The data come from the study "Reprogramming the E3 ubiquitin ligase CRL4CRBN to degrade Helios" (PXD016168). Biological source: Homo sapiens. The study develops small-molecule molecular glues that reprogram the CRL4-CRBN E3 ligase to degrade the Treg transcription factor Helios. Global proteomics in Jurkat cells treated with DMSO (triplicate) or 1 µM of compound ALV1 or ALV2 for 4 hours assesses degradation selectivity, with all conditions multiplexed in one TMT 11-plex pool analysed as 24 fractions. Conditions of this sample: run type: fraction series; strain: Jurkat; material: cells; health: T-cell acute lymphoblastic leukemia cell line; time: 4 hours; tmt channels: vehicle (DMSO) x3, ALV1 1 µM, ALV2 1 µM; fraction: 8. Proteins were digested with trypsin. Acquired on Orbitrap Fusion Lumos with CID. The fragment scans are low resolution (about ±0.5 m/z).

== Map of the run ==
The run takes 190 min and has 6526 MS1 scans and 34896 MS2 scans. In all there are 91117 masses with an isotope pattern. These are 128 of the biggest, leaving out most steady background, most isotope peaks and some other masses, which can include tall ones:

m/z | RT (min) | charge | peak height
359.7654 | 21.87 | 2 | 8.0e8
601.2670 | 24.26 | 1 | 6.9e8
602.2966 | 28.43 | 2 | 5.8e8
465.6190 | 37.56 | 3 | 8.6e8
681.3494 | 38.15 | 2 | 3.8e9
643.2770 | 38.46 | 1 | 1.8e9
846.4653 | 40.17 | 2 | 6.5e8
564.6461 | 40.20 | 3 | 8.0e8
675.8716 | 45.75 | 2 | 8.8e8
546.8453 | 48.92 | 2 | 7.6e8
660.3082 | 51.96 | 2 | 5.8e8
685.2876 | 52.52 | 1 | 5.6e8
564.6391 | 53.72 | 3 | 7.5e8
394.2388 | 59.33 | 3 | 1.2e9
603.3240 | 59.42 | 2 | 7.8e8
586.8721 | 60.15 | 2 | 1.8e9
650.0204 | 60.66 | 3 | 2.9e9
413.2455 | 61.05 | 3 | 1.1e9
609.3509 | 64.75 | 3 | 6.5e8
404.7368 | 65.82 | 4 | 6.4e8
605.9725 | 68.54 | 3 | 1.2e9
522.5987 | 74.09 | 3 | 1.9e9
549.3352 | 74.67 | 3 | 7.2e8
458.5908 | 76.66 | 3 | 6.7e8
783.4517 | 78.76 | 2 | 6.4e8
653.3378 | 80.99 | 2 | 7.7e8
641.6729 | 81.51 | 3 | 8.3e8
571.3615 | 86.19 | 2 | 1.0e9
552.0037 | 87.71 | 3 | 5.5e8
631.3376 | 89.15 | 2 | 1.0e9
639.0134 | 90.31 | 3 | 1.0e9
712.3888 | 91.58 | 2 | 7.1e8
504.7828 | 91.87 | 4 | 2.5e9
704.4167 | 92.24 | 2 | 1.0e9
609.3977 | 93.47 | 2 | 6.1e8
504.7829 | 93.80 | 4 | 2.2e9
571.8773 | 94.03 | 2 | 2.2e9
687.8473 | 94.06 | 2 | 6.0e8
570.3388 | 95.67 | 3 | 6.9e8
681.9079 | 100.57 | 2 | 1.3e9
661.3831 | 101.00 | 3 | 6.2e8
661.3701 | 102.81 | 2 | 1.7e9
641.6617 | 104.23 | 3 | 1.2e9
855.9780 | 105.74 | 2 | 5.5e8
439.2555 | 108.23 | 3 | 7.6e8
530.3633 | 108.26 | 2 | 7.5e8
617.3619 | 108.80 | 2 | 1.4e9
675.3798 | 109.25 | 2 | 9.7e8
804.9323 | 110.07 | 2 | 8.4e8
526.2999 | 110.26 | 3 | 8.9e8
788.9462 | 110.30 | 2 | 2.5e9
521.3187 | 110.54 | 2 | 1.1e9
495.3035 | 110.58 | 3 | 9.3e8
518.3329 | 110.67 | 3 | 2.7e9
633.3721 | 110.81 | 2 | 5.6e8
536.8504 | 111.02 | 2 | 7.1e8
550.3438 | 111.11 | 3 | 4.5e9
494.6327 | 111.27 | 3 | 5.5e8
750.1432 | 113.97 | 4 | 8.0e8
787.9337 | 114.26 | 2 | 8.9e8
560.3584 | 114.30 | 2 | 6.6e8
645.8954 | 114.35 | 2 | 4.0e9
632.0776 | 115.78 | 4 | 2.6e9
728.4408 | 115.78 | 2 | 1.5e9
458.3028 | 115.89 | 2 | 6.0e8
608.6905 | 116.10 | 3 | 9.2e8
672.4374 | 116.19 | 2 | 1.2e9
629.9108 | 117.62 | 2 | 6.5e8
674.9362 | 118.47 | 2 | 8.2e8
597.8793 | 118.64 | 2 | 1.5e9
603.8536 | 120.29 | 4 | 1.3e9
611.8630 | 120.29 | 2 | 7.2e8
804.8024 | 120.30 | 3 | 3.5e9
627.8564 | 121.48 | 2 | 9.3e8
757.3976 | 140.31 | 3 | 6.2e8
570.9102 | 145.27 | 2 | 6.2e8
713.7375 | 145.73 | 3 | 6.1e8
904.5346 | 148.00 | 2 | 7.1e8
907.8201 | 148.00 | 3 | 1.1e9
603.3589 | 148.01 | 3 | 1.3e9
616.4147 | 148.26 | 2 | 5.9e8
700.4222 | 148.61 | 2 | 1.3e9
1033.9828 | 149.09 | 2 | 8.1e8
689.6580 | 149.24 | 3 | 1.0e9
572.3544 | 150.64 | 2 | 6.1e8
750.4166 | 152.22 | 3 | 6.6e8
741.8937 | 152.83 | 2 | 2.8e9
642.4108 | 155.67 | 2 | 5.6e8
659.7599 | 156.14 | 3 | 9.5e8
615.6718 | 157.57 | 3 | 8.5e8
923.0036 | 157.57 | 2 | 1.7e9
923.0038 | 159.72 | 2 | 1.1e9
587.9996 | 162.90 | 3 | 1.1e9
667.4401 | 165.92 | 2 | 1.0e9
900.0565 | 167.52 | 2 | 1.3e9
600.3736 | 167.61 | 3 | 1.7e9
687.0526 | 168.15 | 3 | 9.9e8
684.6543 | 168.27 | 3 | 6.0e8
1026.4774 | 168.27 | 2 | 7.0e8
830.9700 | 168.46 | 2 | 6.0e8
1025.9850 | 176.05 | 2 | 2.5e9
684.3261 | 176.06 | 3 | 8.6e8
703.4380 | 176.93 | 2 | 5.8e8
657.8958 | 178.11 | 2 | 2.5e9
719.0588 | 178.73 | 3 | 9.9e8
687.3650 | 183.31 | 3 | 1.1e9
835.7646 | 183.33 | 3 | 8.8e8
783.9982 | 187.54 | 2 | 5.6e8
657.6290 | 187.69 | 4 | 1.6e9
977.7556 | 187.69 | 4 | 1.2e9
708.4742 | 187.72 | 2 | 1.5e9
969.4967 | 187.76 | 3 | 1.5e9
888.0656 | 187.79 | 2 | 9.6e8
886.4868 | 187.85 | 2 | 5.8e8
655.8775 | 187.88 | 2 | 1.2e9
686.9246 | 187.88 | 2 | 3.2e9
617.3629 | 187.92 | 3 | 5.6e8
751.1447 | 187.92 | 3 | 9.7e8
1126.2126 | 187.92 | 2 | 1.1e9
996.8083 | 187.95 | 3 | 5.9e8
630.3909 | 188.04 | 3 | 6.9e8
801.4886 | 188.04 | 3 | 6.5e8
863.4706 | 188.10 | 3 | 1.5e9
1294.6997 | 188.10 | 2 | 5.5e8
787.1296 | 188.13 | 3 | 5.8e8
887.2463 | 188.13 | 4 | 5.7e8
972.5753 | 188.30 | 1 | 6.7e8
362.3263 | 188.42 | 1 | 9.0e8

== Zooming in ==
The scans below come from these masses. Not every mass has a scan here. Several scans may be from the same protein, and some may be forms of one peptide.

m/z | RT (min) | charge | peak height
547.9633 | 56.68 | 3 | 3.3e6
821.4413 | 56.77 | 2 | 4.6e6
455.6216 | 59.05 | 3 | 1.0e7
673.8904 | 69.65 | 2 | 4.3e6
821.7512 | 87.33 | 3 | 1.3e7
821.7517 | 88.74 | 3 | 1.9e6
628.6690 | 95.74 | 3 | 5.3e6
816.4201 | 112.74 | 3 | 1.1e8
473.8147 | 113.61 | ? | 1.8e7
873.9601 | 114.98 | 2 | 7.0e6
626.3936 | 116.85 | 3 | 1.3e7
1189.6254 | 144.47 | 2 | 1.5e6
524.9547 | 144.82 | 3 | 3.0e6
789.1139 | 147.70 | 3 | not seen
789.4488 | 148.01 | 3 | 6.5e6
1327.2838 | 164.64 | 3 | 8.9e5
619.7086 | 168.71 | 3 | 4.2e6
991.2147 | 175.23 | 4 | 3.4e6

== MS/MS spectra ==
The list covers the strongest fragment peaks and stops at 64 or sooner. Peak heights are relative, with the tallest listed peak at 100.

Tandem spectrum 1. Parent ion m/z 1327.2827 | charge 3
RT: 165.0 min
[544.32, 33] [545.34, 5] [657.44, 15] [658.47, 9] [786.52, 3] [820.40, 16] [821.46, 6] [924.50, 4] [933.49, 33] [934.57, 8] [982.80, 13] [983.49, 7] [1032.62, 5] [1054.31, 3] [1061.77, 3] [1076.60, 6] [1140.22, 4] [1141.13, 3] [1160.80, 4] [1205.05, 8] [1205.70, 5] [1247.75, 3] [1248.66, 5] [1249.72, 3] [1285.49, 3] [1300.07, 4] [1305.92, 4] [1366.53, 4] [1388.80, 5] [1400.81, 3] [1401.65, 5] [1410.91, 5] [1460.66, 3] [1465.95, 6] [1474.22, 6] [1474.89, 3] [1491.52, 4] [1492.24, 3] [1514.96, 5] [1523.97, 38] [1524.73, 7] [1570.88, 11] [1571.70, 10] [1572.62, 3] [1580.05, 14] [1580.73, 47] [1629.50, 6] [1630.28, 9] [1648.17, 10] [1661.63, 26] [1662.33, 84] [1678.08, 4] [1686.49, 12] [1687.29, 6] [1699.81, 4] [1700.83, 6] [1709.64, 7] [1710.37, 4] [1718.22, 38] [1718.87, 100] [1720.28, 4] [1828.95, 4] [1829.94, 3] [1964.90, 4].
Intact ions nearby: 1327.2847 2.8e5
Candidate peptides:
1. [+229.1629]-Q[+0.9840]GM[+15.9949]SHGELSSEAYNQVWEEC[+57.0215]YSQVLYLPGQSR with an M+1 precursor [uncertain]
2. [+229.1629]-QGM[+15.9949]SHGELSSEAYN[+0.9840]QVWEEC[+57.0215]YSQVLYLPGQSR with an M+1 precursor [uncertain]
3. [+229.1629]-QGM[+15.9949]SHGELSSEAYNQ[+0.9840]VWEEC[+57.0215]YSQVLYLPGQSR with an M+1 precursor [outside chance]
What each peak is (best match): b27++ = 1718.22, b24++ = 1523.97, y5 = 544.32, y8 = 933.49, b26++ = 1661.63, y7 = 820.40, y6 = 657.44, b25++ = 1580.05, b16++ = 982.80, y13 = 1570.88, y13 isotope = 1571.70, b19++ = 1205.05, y8 isotope = 934.57, b23++ = 1474.22, y7 isotope = 821.46, y9 = 1032.62, y12 = 1410.91, b21++ = 1366.53, b16 = 1964.90, y10 = 1160.80, y14 = 1699.81, y15 = 1828.95, y11 = 1247.75, b12 = 1460.66, y15 isotope = 1829.94

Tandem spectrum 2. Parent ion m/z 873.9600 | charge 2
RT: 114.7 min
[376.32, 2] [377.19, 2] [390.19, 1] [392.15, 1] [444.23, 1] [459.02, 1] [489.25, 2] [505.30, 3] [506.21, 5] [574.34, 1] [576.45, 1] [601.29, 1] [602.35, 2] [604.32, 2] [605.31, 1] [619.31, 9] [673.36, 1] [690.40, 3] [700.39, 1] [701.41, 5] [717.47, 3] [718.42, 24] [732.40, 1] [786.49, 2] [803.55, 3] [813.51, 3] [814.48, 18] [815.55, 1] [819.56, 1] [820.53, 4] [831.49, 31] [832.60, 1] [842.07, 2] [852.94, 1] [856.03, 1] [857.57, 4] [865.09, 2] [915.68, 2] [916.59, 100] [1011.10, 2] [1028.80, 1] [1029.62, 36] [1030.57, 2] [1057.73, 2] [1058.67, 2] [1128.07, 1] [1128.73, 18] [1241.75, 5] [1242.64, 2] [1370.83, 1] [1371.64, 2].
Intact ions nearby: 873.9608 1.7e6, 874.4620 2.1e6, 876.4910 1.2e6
Candidate peptides:
1. NDFEIVLPENAEK[+229.1629] [secure]
What each peak is: y6 = 916.59, y7 = 1029.62, b7 = 831.49, b6 = 718.42, b7-NH3 = 814.48, y8 = 1128.73, b5 = 619.31, b6-NH3 = 701.41, b4 = 506.21, y9 = 1241.75, y4 = 690.40, y2 = 505.30, a7 = 803.55, b7-H2O = 813.51, b5-NH3 = 602.35, b12 = 1371.64, y7 isotope = 1030.57, y1 = 376.32, b7 isotope = 832.60, b7-NH3 isotope = 815.55

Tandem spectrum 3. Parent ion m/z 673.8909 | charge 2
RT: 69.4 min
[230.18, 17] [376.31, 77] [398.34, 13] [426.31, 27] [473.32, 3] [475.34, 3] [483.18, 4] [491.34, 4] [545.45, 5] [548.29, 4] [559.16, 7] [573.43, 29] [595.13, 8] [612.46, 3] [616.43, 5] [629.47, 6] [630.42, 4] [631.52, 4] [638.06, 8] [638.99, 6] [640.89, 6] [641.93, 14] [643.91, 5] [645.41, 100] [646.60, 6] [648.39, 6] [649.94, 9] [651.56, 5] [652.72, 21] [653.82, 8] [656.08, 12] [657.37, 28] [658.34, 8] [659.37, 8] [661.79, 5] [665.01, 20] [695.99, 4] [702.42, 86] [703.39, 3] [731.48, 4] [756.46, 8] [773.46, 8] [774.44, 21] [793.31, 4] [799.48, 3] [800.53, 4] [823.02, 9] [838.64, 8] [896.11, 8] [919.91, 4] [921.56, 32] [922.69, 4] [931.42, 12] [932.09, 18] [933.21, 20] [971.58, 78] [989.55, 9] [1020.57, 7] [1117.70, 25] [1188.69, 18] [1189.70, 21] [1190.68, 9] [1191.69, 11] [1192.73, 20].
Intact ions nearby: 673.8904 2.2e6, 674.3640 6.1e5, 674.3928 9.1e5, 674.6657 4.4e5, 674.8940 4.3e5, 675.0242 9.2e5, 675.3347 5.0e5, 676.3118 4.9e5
Candidate peptides:
1. [+229.1629]-PVFEPGDK[+229.1629] [secure]
What each peak is: y4 = 645.41, b4 = 702.42, b7 = 971.58, y1 = 376.31, y6 = 921.56, b3 = 573.43, b2 = 426.31, y5 = 774.44, parent-H2O++ = 665.01, a2 = 398.34, y5-H2O = 756.46, y7 = 1020.57, y4 isotope = 646.60, a3 = 545.45, y6 isotope = 922.69, y2 = 491.34, y3 = 548.29, b4 isotope = 703.39, b5 = 799.48, y2-H2O = 473.32

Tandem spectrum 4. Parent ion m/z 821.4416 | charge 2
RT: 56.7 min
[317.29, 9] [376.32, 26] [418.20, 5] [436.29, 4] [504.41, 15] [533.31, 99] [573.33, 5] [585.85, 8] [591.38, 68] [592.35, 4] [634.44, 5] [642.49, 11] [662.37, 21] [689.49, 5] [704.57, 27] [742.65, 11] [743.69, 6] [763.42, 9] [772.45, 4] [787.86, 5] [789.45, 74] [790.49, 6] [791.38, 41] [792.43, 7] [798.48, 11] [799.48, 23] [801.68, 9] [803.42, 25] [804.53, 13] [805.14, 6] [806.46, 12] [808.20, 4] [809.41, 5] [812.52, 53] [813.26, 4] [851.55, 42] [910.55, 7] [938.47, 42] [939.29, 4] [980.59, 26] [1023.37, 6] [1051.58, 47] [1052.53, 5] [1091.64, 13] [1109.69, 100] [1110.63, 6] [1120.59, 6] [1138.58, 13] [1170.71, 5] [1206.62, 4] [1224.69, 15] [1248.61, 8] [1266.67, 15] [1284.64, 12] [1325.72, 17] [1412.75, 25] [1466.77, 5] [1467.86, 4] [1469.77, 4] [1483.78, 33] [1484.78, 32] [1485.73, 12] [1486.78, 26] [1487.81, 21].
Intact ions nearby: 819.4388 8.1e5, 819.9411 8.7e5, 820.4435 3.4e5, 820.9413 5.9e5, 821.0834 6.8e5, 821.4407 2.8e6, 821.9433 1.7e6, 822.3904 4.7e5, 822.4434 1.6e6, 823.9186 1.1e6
Candidate peptides:
1. [+229.1629]-STDEEFISQK[+229.1629] [secure]
What each peak is: y7 = 1109.69, b3 = 533.31, y3 = 591.38, parent-H2O++ = 812.52, b7 = 1051.58, b6 = 938.47, y5 = 851.55, b5 = 791.38, y4 = 704.57, y6 = 980.59, y1 = 376.32, b4 = 662.37, y9 = 1325.72, y8 = 1224.69, y2 = 504.41, b9 = 1266.67, b8 = 1138.58, y7-H2O = 1091.64, a5 = 763.42, b1 = 317.29, b9-H2O = 1248.61, a6 = 910.55, b5 isotope = 792.43, b8-H2O = 1120.59, b2 = 418.20, b7 isotope = 1052.53, y3-H2O = 573.33, a4 = 634.44, b6 isotope = 939.29, y8-H2O = 1206.62, y3 isotope = 592.35

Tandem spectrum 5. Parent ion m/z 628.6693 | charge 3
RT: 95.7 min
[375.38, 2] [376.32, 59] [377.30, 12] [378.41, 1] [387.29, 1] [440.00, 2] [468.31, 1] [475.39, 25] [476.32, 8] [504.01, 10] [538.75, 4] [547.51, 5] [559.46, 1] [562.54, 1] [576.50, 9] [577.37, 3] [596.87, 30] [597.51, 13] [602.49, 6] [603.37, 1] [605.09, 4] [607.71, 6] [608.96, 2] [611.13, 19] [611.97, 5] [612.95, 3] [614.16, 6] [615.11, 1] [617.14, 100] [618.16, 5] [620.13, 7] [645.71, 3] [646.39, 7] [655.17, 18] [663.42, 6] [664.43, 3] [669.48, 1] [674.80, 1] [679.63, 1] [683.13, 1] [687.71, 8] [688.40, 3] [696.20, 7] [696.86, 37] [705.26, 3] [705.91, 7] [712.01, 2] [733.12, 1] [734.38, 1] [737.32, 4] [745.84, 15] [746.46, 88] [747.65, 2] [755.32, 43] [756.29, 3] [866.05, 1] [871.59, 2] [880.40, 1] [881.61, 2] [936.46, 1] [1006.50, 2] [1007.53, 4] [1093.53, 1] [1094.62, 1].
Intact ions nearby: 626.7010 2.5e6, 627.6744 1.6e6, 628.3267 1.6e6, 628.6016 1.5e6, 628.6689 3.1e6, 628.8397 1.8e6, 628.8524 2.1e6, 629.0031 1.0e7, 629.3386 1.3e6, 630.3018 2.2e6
Candidate peptides:
1. [+229.1629]-WFEENASQSTVK[+229.1629] [secure]
What each peak is: y1 = 376.32, b11++ = 755.32, y9++ = 596.87, y2 = 475.39, b8++ = 611.13, b9++ = 655.17, b11-H2O++ = 745.84, y1 isotope = 377.30, b6++ = 504.01, y3 = 576.50, y2 isotope = 476.32, b8-H2O++ = 602.49, y4 = 663.42, b7++ = 547.51, y3 isotope = 577.37, b6 = 1006.50

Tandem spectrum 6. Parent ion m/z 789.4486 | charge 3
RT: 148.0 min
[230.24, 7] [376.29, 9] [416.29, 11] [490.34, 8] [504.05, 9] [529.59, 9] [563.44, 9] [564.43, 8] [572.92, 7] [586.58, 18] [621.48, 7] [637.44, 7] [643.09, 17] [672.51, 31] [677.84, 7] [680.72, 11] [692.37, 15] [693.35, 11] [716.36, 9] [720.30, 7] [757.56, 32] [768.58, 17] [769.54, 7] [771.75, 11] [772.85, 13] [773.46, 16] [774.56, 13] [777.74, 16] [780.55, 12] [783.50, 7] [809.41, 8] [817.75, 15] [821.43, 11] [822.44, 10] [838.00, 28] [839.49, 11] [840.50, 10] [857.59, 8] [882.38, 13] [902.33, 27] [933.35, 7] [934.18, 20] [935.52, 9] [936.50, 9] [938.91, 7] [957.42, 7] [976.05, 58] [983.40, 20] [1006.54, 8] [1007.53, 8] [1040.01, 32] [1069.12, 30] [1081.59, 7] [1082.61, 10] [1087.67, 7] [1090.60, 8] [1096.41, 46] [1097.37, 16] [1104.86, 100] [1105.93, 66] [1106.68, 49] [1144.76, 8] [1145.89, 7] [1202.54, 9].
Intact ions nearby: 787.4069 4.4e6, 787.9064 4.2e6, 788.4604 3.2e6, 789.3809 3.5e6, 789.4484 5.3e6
Candidate peptides:
1. [+229.1629]-WFEENASQ[+0.9840]STVK[+229.1629]VLIR [uncertain]
2. [+229.1629]-WFEEN[+0.9840]ASQSTVK[+229.1629]VLIR [outside chance]
3. [+229.1629]-WFEENASQSTVK[+229.1629]VLIR with an M+1 precursor [outside chance]
Deamidation and a 13C precursor both add about 1 Da.
What each peak is (best match): y15++ = 976.05, b15++ = 1096.41, b14++ = 1040.01, y13++ = 838.00, y14++ = 902.33, b12++ = 934.18, b13++ = 983.40, y12++ = 773.46, b3 = 692.37, b4 = 821.43, b1 = 416.29, b5 = 935.52, y7++ = 529.59, b2 = 563.44, y11++ = 716.36, y5 = 857.59, b6 = 1006.54, y8 = 1144.76, parent-H2O+++ = 783.50, y8++ = 572.92, b15-H2O++ = 1087.67, y9++ = 637.44

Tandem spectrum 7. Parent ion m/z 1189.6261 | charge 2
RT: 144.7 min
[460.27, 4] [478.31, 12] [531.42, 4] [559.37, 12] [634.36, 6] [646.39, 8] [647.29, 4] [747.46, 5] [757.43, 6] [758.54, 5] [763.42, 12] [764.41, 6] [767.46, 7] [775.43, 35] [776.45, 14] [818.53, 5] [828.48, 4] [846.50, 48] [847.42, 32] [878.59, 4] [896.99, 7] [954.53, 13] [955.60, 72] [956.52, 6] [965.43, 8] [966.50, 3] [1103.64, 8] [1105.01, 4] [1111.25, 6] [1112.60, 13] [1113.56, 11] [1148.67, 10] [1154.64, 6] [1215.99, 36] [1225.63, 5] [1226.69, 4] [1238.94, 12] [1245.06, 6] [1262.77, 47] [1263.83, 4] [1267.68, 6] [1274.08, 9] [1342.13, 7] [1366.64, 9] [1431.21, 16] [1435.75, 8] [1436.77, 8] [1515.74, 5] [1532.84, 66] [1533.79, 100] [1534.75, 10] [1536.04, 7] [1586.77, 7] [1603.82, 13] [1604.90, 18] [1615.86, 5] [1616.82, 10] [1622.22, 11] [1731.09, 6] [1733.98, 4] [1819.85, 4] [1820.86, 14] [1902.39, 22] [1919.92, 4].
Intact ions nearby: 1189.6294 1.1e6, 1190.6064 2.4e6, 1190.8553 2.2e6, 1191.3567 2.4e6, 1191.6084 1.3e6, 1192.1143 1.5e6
Candidate peptides:
1. [+229.1629]-ETVSEAPPLLFSDEEEK[+229.1629] [secure]
What each peak is: y11 = 1532.84, b6 = 846.50, b5 = 775.43, b6 isotope = 847.42, b5 isotope = 776.45, y7 = 1112.60, y12 = 1603.82, y4 = 763.42, b3 = 559.37, y7 isotope = 1113.56, y10 = 1435.75, y10 isotope = 1436.77, y6 = 965.43, b4 = 646.39, y12-NH3 = 1586.77, y3 = 634.36, y4 isotope = 764.41, b5-H2O = 757.43, a6 = 818.53, b13 = 1615.86, y11-NH3 = 1515.74, a5 = 747.46, y8 = 1225.63, b2 = 460.27, y8 isotope = 1226.69, y5 = 878.59, a3 = 531.42, b4 isotope = 647.29, b6-H2O = 828.48, y14 = 1819.85, y6 isotope = 966.50

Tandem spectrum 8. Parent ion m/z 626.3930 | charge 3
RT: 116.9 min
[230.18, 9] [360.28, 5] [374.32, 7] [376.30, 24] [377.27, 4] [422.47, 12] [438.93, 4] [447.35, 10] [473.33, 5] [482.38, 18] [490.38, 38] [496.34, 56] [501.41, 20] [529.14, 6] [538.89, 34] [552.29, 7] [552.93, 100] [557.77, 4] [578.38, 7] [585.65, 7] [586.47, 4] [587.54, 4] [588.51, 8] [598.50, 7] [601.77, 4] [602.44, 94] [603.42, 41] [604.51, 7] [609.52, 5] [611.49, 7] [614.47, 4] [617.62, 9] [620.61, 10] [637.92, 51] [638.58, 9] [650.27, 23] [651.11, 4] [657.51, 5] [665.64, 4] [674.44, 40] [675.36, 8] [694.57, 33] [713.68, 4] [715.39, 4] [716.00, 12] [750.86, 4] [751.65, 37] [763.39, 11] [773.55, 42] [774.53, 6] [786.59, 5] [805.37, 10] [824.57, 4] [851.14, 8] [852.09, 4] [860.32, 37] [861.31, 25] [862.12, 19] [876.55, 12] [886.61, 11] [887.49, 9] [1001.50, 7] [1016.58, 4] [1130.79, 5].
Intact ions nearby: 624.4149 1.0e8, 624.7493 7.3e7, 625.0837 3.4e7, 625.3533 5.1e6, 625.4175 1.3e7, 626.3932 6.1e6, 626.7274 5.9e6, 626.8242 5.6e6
Candidate peptides:
1. [+229.1629]-K[+229.1629]C[+57.0215]PFIVALNK[+229.1629] [secure]
What each peak is: b5++ = 552.93, b6++ = 602.44, b4++ = 496.34, b7++ = 637.92, y5 = 773.55, y3 = 603.42, y4 = 674.44, y2 = 490.38, b9++ = 751.65, b8++ = 694.57, y1 = 376.30, y6 = 886.61, parent-H2O+++ = 620.61, y4 isotope = 675.36, y3 isotope = 604.51, b2++ = 374.32, y5 isotope = 774.53, y8 = 1130.79, y4-NH3 = 657.51, y2-NH3 = 473.33, y1 isotope = 377.27

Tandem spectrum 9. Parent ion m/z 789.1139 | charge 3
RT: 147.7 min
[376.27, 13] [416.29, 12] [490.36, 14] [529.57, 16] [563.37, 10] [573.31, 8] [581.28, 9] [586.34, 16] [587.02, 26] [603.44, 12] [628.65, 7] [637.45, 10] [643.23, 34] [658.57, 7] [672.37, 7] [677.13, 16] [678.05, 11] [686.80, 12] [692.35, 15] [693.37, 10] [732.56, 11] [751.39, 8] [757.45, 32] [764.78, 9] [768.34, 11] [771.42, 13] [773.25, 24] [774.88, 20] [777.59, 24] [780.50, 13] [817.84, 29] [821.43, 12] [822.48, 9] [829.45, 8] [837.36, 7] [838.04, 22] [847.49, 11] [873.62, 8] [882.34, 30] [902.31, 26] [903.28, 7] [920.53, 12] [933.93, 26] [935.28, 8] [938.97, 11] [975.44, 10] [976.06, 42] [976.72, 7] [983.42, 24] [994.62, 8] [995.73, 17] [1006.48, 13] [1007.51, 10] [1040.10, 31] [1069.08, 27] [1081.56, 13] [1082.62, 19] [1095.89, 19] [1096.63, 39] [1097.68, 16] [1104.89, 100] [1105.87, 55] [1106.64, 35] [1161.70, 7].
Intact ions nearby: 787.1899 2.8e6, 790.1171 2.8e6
Candidate peptides:
1. [+229.1629]-WFEENASQSTVK[+229.1629]VLIR [secure]
What each peak is: y14++ = 902.31, b13++ = 983.42, y12++ = 773.25, y7++ = 529.57, b3 = 692.35, b6 = 1006.48, b4 = 821.43, b1 = 416.29, y15++ = 975.44, b6 isotope = 1007.51, b2 = 563.37, b5 = 935.28, y8++ = 573.31, y13++ = 837.36

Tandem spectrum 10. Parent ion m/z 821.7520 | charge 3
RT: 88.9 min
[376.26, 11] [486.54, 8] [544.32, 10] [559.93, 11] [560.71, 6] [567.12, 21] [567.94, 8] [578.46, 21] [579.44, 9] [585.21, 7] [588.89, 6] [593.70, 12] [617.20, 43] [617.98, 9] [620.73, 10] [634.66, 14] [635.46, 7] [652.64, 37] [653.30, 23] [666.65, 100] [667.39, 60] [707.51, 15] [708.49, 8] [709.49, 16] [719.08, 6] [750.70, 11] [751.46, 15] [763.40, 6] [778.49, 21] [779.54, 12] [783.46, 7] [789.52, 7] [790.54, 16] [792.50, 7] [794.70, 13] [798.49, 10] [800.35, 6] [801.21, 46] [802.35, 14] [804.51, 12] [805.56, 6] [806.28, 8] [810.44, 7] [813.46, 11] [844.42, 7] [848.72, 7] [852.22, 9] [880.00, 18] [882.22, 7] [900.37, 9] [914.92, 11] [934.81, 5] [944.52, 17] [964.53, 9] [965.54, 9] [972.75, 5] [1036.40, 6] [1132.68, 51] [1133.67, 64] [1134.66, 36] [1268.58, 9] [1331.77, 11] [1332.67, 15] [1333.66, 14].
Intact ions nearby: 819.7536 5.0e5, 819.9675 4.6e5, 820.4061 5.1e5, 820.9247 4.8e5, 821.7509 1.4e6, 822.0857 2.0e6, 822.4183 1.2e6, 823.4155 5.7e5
Candidate peptides:
1. [+229.1629]-EEFQHAM[+15.9949]GGVPAWAETTK[+229.1629] [secure]
What each peak is: b10++ = 666.65, y8 = 1132.68, y5 = 778.49, y8++ = 567.12, y3 = 578.46, y4 = 707.51, y5 isotope = 779.54, y15++ = 914.92, y1 = 376.26, b10 = 1331.77, b12++ = 750.70, b7++ = 559.93, y6 = 964.53, y3 isotope = 579.44, b5 = 900.37, y4 isotope = 708.49, b6++ = 486.54, b4 = 763.40

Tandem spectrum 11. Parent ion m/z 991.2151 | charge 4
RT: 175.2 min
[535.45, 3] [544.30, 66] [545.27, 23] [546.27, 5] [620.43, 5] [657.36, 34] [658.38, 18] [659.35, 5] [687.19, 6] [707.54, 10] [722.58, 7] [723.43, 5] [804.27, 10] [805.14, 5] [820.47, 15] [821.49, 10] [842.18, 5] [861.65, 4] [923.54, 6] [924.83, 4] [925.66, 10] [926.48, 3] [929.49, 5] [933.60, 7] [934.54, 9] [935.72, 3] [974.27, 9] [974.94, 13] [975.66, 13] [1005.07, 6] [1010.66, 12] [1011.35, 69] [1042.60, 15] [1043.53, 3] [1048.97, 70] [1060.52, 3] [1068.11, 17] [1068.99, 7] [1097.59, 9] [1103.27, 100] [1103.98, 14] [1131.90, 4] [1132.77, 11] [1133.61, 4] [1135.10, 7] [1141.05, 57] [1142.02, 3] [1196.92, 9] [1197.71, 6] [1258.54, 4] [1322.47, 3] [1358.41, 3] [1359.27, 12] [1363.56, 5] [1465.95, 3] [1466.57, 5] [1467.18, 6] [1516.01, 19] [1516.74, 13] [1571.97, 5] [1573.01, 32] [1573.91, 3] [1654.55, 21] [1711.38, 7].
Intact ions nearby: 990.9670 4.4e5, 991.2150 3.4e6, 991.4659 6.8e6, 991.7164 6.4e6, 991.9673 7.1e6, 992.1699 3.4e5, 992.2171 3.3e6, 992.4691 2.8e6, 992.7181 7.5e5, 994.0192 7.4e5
Candidate peptides:
1. [+229.1629]-QGMSHGELSSEAYNQVWEEC[+57.0215]YSQVLYLPGQSR [probable]
What each peak is: y17-H2O++ or y17-NH3++ = 1048.97, y5 = 544.30, y6 = 657.36, y5 isotope = 545.27, y6 isotope = 658.38, y7 = 820.47, b16++ = 974.94, b13++ = 804.27, b19++ = 1196.92, y8 = 933.60, b12++ = 722.58, b25++ = 1571.97, b8++ = 535.45, b23++ = 1465.95, b21++ = 1358.41

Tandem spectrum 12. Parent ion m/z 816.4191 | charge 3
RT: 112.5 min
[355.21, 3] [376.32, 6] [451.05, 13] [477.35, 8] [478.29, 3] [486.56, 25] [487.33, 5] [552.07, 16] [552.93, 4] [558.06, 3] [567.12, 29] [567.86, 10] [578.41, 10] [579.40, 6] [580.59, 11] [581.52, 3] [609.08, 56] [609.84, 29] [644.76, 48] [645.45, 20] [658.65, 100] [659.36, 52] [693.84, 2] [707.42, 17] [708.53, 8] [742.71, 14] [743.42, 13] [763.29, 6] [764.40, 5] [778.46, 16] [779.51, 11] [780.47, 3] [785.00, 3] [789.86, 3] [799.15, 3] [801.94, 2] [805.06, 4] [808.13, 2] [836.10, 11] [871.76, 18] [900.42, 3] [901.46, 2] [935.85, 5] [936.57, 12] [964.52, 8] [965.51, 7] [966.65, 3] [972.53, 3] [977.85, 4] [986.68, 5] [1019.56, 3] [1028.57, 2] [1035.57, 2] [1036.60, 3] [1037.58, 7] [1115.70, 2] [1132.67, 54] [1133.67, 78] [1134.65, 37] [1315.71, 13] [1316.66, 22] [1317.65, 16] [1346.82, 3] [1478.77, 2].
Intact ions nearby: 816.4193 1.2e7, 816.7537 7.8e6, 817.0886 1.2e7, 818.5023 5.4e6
Relative to scan 10, the neutral mass is about 16.00 Da lighter. Shared peaks include that scan's b6++, y1, y3, y4, y5, y6, y8 and y8++. Moved by the same mass, divided by the ion's charge: that scan's b7++ to 552.07, b10 to 1315.71, b10++ to 658.65, b12++ to 742.71.
Candidate peptides:
1. [+229.1629]-EEFQHAMGGVPAWAETTK[+229.1629] [secure]
What each peak is: b10++ = 658.65, b9++ = 609.08, y8 = 1132.67, y10++ = 644.76, y8++ = 567.12, b6++ = 486.56, y4 = 707.42, y5 = 778.46, b7++ = 552.07, b12++ = 742.71, b10 = 1315.71, b5++ = 451.05, b8++ = 580.59, y5 isotope = 779.51, y3 = 578.41, y4 isotope = 708.53, y6 = 964.52, y2 = 477.35, b4 = 763.29, y1 = 376.32, y2 isotope = 478.29, b5 = 900.42, y7 = 1035.57, y8-NH3 = 1115.70

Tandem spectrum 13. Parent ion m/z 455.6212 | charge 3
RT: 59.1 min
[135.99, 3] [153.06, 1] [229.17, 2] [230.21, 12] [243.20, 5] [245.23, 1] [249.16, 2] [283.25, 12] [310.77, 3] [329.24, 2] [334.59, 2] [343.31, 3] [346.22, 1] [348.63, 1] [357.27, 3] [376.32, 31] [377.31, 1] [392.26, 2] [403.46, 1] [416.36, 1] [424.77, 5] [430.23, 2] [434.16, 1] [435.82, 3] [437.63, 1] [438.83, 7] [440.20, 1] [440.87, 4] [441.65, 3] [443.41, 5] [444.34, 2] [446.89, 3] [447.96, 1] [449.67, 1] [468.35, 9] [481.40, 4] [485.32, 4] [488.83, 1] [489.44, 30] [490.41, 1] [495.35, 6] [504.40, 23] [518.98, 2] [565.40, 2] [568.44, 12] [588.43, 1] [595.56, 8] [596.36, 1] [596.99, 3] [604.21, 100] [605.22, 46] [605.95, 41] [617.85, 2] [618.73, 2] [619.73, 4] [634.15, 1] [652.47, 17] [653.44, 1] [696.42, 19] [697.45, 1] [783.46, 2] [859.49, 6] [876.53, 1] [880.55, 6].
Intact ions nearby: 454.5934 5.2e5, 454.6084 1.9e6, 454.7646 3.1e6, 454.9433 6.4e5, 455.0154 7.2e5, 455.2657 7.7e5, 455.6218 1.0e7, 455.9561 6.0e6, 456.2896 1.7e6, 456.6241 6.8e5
Candidate peptides:
1. [+229.1629]-VRPMYLK[+229.1629] [secure]
What each peak is: y1 = 376.32, y2 = 489.44, b4-NH3 = 696.42, y3 = 652.47, b2-NH3 = 468.35, b5++ = 438.83, b6++ = 495.35, b5-NH3 = 859.49, y5 = 880.55, b2++ = 243.20, b2 = 485.32, y5++ = 440.87, Imm-Y = 135.99, b4++ = 357.27, y6++ = 518.98, b3-NH3 = 565.40, b4-NH3 isotope = 697.45, y2 isotope = 490.41, y3 isotope = 653.44, y1 isotope = 377.31

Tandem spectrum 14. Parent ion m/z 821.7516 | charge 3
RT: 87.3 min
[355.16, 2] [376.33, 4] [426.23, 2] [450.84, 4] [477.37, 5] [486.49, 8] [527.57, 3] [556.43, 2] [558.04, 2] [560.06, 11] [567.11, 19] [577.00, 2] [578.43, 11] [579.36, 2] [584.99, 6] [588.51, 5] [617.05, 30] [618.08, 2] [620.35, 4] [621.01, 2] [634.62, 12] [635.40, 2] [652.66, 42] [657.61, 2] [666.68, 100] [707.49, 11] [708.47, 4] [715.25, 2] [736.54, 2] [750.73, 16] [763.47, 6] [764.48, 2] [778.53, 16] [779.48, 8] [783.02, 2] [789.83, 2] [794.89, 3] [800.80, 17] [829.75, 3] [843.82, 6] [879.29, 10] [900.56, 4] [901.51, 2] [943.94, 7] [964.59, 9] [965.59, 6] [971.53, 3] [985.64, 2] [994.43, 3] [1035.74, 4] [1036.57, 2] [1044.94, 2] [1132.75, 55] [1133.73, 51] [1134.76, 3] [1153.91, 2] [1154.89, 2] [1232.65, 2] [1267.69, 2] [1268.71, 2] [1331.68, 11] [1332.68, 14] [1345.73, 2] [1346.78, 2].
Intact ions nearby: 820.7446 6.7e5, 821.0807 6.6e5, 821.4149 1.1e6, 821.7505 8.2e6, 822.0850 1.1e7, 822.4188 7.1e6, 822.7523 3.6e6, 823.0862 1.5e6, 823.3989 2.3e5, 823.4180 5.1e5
Same precursor as scan 10, but 2 min earlier. Recurring here: scan 10's b12++, y1, y3, y4, y5, y6, y8 and y8++.
Candidate peptides:
1. [+229.1629]-EEFQHAM[+15.9949]GGVPAWAETTK[+229.1629] [secure]
What each peak is: b10++ = 666.68, y8 = 1132.75, b9++ = 617.05, y8++ = 567.11, y5 = 778.53, b12++ = 750.73, b10 = 1331.68, y4 = 707.49, y3 = 578.43, b7++ = 560.06, b14++ = 879.29, y6 = 964.59, b6++ = 486.49, y5 isotope = 779.48, y6 isotope = 965.59, b4 = 763.47, y2 = 477.37, b8++ = 588.51, b5++ = 450.84, y1 = 376.33, y4 isotope = 708.47, b5 = 900.56, b6 = 971.53, b4 isotope = 764.48, y11 isotope = 1346.78, y11 = 1345.73, y3 isotope = 579.36, b5 isotope = 901.51, b9 = 1232.65

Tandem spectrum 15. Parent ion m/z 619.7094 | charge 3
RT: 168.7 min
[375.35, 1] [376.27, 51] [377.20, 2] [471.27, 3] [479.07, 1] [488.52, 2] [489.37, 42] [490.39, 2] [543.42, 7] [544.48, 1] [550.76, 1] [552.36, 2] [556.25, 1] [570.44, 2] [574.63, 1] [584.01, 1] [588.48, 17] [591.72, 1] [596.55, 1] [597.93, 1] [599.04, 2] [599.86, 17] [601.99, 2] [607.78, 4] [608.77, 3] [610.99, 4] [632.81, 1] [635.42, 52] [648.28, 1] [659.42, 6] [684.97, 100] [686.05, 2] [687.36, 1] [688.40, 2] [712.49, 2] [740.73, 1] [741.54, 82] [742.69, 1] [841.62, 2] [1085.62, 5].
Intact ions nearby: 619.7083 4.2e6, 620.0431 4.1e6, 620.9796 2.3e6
Candidate peptides:
1. [+229.1629]-LQLQEDELAVLK[+229.1629] [secure]
What each peak is: b10++ = 684.97, b11++ = 741.54, b9++ = 635.42, y1 = 376.27, y2 = 489.37, b8++ = 599.86, y3 = 588.48, b7++ = 543.42, y4 = 659.42, b7 = 1085.62, b2 = 471.27, y2 isotope = 490.39, y1 isotope = 377.20, b5 = 841.62, y3-H2O = 570.44

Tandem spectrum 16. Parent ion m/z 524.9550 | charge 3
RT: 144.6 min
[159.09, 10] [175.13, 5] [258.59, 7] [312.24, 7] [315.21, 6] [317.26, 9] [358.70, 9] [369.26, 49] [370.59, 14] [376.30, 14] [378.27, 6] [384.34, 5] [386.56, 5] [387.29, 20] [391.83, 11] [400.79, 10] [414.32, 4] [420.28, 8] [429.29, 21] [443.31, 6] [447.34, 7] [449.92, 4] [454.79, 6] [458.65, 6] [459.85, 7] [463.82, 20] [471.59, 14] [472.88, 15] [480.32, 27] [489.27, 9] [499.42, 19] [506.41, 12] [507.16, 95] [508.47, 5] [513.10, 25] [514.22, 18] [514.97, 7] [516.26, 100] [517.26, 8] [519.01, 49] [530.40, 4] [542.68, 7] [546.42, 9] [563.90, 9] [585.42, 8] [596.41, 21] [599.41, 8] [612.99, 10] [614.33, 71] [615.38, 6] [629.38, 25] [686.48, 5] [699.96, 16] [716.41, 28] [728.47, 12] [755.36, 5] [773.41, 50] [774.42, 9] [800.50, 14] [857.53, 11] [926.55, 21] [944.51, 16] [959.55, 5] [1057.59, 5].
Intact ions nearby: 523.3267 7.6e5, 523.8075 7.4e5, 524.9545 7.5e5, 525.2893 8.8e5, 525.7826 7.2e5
Candidate peptides:
1. [+229.1629]-SPLSWGSLFGHR [secure]
What each peak is: y4 = 516.26, b4 = 614.33, y7 = 773.41, y3 = 369.26, parent-H2O+++ = 519.01, y6 = 716.41, y8++ = 480.32, y5 = 629.38, b7-H2O = 926.55, b6++ = 429.29, b4-H2O = 596.41, b7-H2O++ = 463.82, y7++ or y10+++ = 387.29, a3 = 499.42, b7 = 944.51, b11++ = 699.96, b7++ = 472.88, b5 = 800.50, b6 = 857.53, Imm-W = 159.09, b5++ = 400.79, y6++ = 358.70, b1 = 317.26, y7 isotope = 774.42, y4 isotope = 517.26, b6-H2O++ = 420.28, y2 = 312.24, b4 isotope = 615.38, y7-H2O++ = 378.27, y5++ = 315.21, y7-H2O = 755.36, y1 = 175.13, y8 = 959.55, b8 = 1057.59, b2 = 414.32

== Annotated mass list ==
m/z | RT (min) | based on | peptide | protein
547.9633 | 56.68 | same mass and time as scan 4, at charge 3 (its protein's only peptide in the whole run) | [+229.1629]-STDEEFISQK[+229.1629] | DCLRE1B (rests on one peptide)
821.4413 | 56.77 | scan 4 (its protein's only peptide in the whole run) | [+229.1629]-STDEEFISQK[+229.1629] | DCLRE1B (rests on one peptide)
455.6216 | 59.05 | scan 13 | [+229.1629]-VRPMYLK[+229.1629] | KRI1
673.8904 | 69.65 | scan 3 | [+229.1629]-PVFEPGDK[+229.1629] | KRI1
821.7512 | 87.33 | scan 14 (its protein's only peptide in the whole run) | [+229.1629]-EEFQHAM[+15.9949]GGVPAWAETTK[+229.1629] | UTP18 (rests on one peptide)
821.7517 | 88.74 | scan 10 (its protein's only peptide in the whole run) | [+229.1629]-EEFQHAM[+15.9949]GGVPAWAETTK[+229.1629] | UTP18 (rests on one peptide)
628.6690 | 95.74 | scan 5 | [+229.1629]-WFEENASQSTVK[+229.1629] | ILF2
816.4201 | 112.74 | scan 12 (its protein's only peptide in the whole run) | [+229.1629]-EEFQHAMGGVPAWAETTK[+229.1629] | UTP18 (rests on one peptide)
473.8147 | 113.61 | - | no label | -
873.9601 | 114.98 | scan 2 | NDFEIVLPENAEK[+229.1629] | CDC5L
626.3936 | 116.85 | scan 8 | [+229.1629]-K[+229.1629]C[+57.0215]PFIVALNK[+229.1629] | EIF5B
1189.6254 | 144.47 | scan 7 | [+229.1629]-ETVSEAPPLLFSDEEEK[+229.1629] | WASHC2A (or a close relative)
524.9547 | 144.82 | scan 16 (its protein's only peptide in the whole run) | [+229.1629]-SPLSWGSLFGHR | SLC35E2B (or a close relative) (rests on one peptide)
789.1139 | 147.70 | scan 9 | [+229.1629]-WFEENASQSTVK[+229.1629]VLIR | ILF2
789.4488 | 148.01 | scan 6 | [+229.1629]-WFEENASQ[+0.9840]STVK[+229.1629]VLIR (uncertain) | ILF2
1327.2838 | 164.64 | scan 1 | [+229.1629]-Q[+0.9840]GM[+15.9949]SHGELSSEAYNQVWEEC[+57.0215]YSQVLYLPGQSR with an M+1 precursor (uncertain) | CDC5L
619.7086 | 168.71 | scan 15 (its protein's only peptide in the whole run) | [+229.1629]-LQLQEDELAVLK[+229.1629] | EML2 (or a close relative) (rests on one peptide)
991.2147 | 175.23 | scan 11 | [+229.1629]-QGMSHGELSSEAYNQVWEEC[+57.0215]YSQVLYLPGQSR | CDC5L

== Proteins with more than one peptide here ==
- Scans 1, 2 and 11: 2 peptides of Cell division cycle 5-like protein (CDC5L, Q99459). These scans cover residues 488-500 and 645-676 of its 802 residues.
- Scans 3 and 13: 2 peptides of Protein KRI1 homolog (KRI1, Q8N9T8). These scans cover residues 110-116 and 491-498 of its 703 residues.
- Scans 5, 6 and 9: 2 peptides of Interleukin enhancer-binding factor 2 (ILF2, Q12905). These scans cover residues 210-225 of its 390 residues.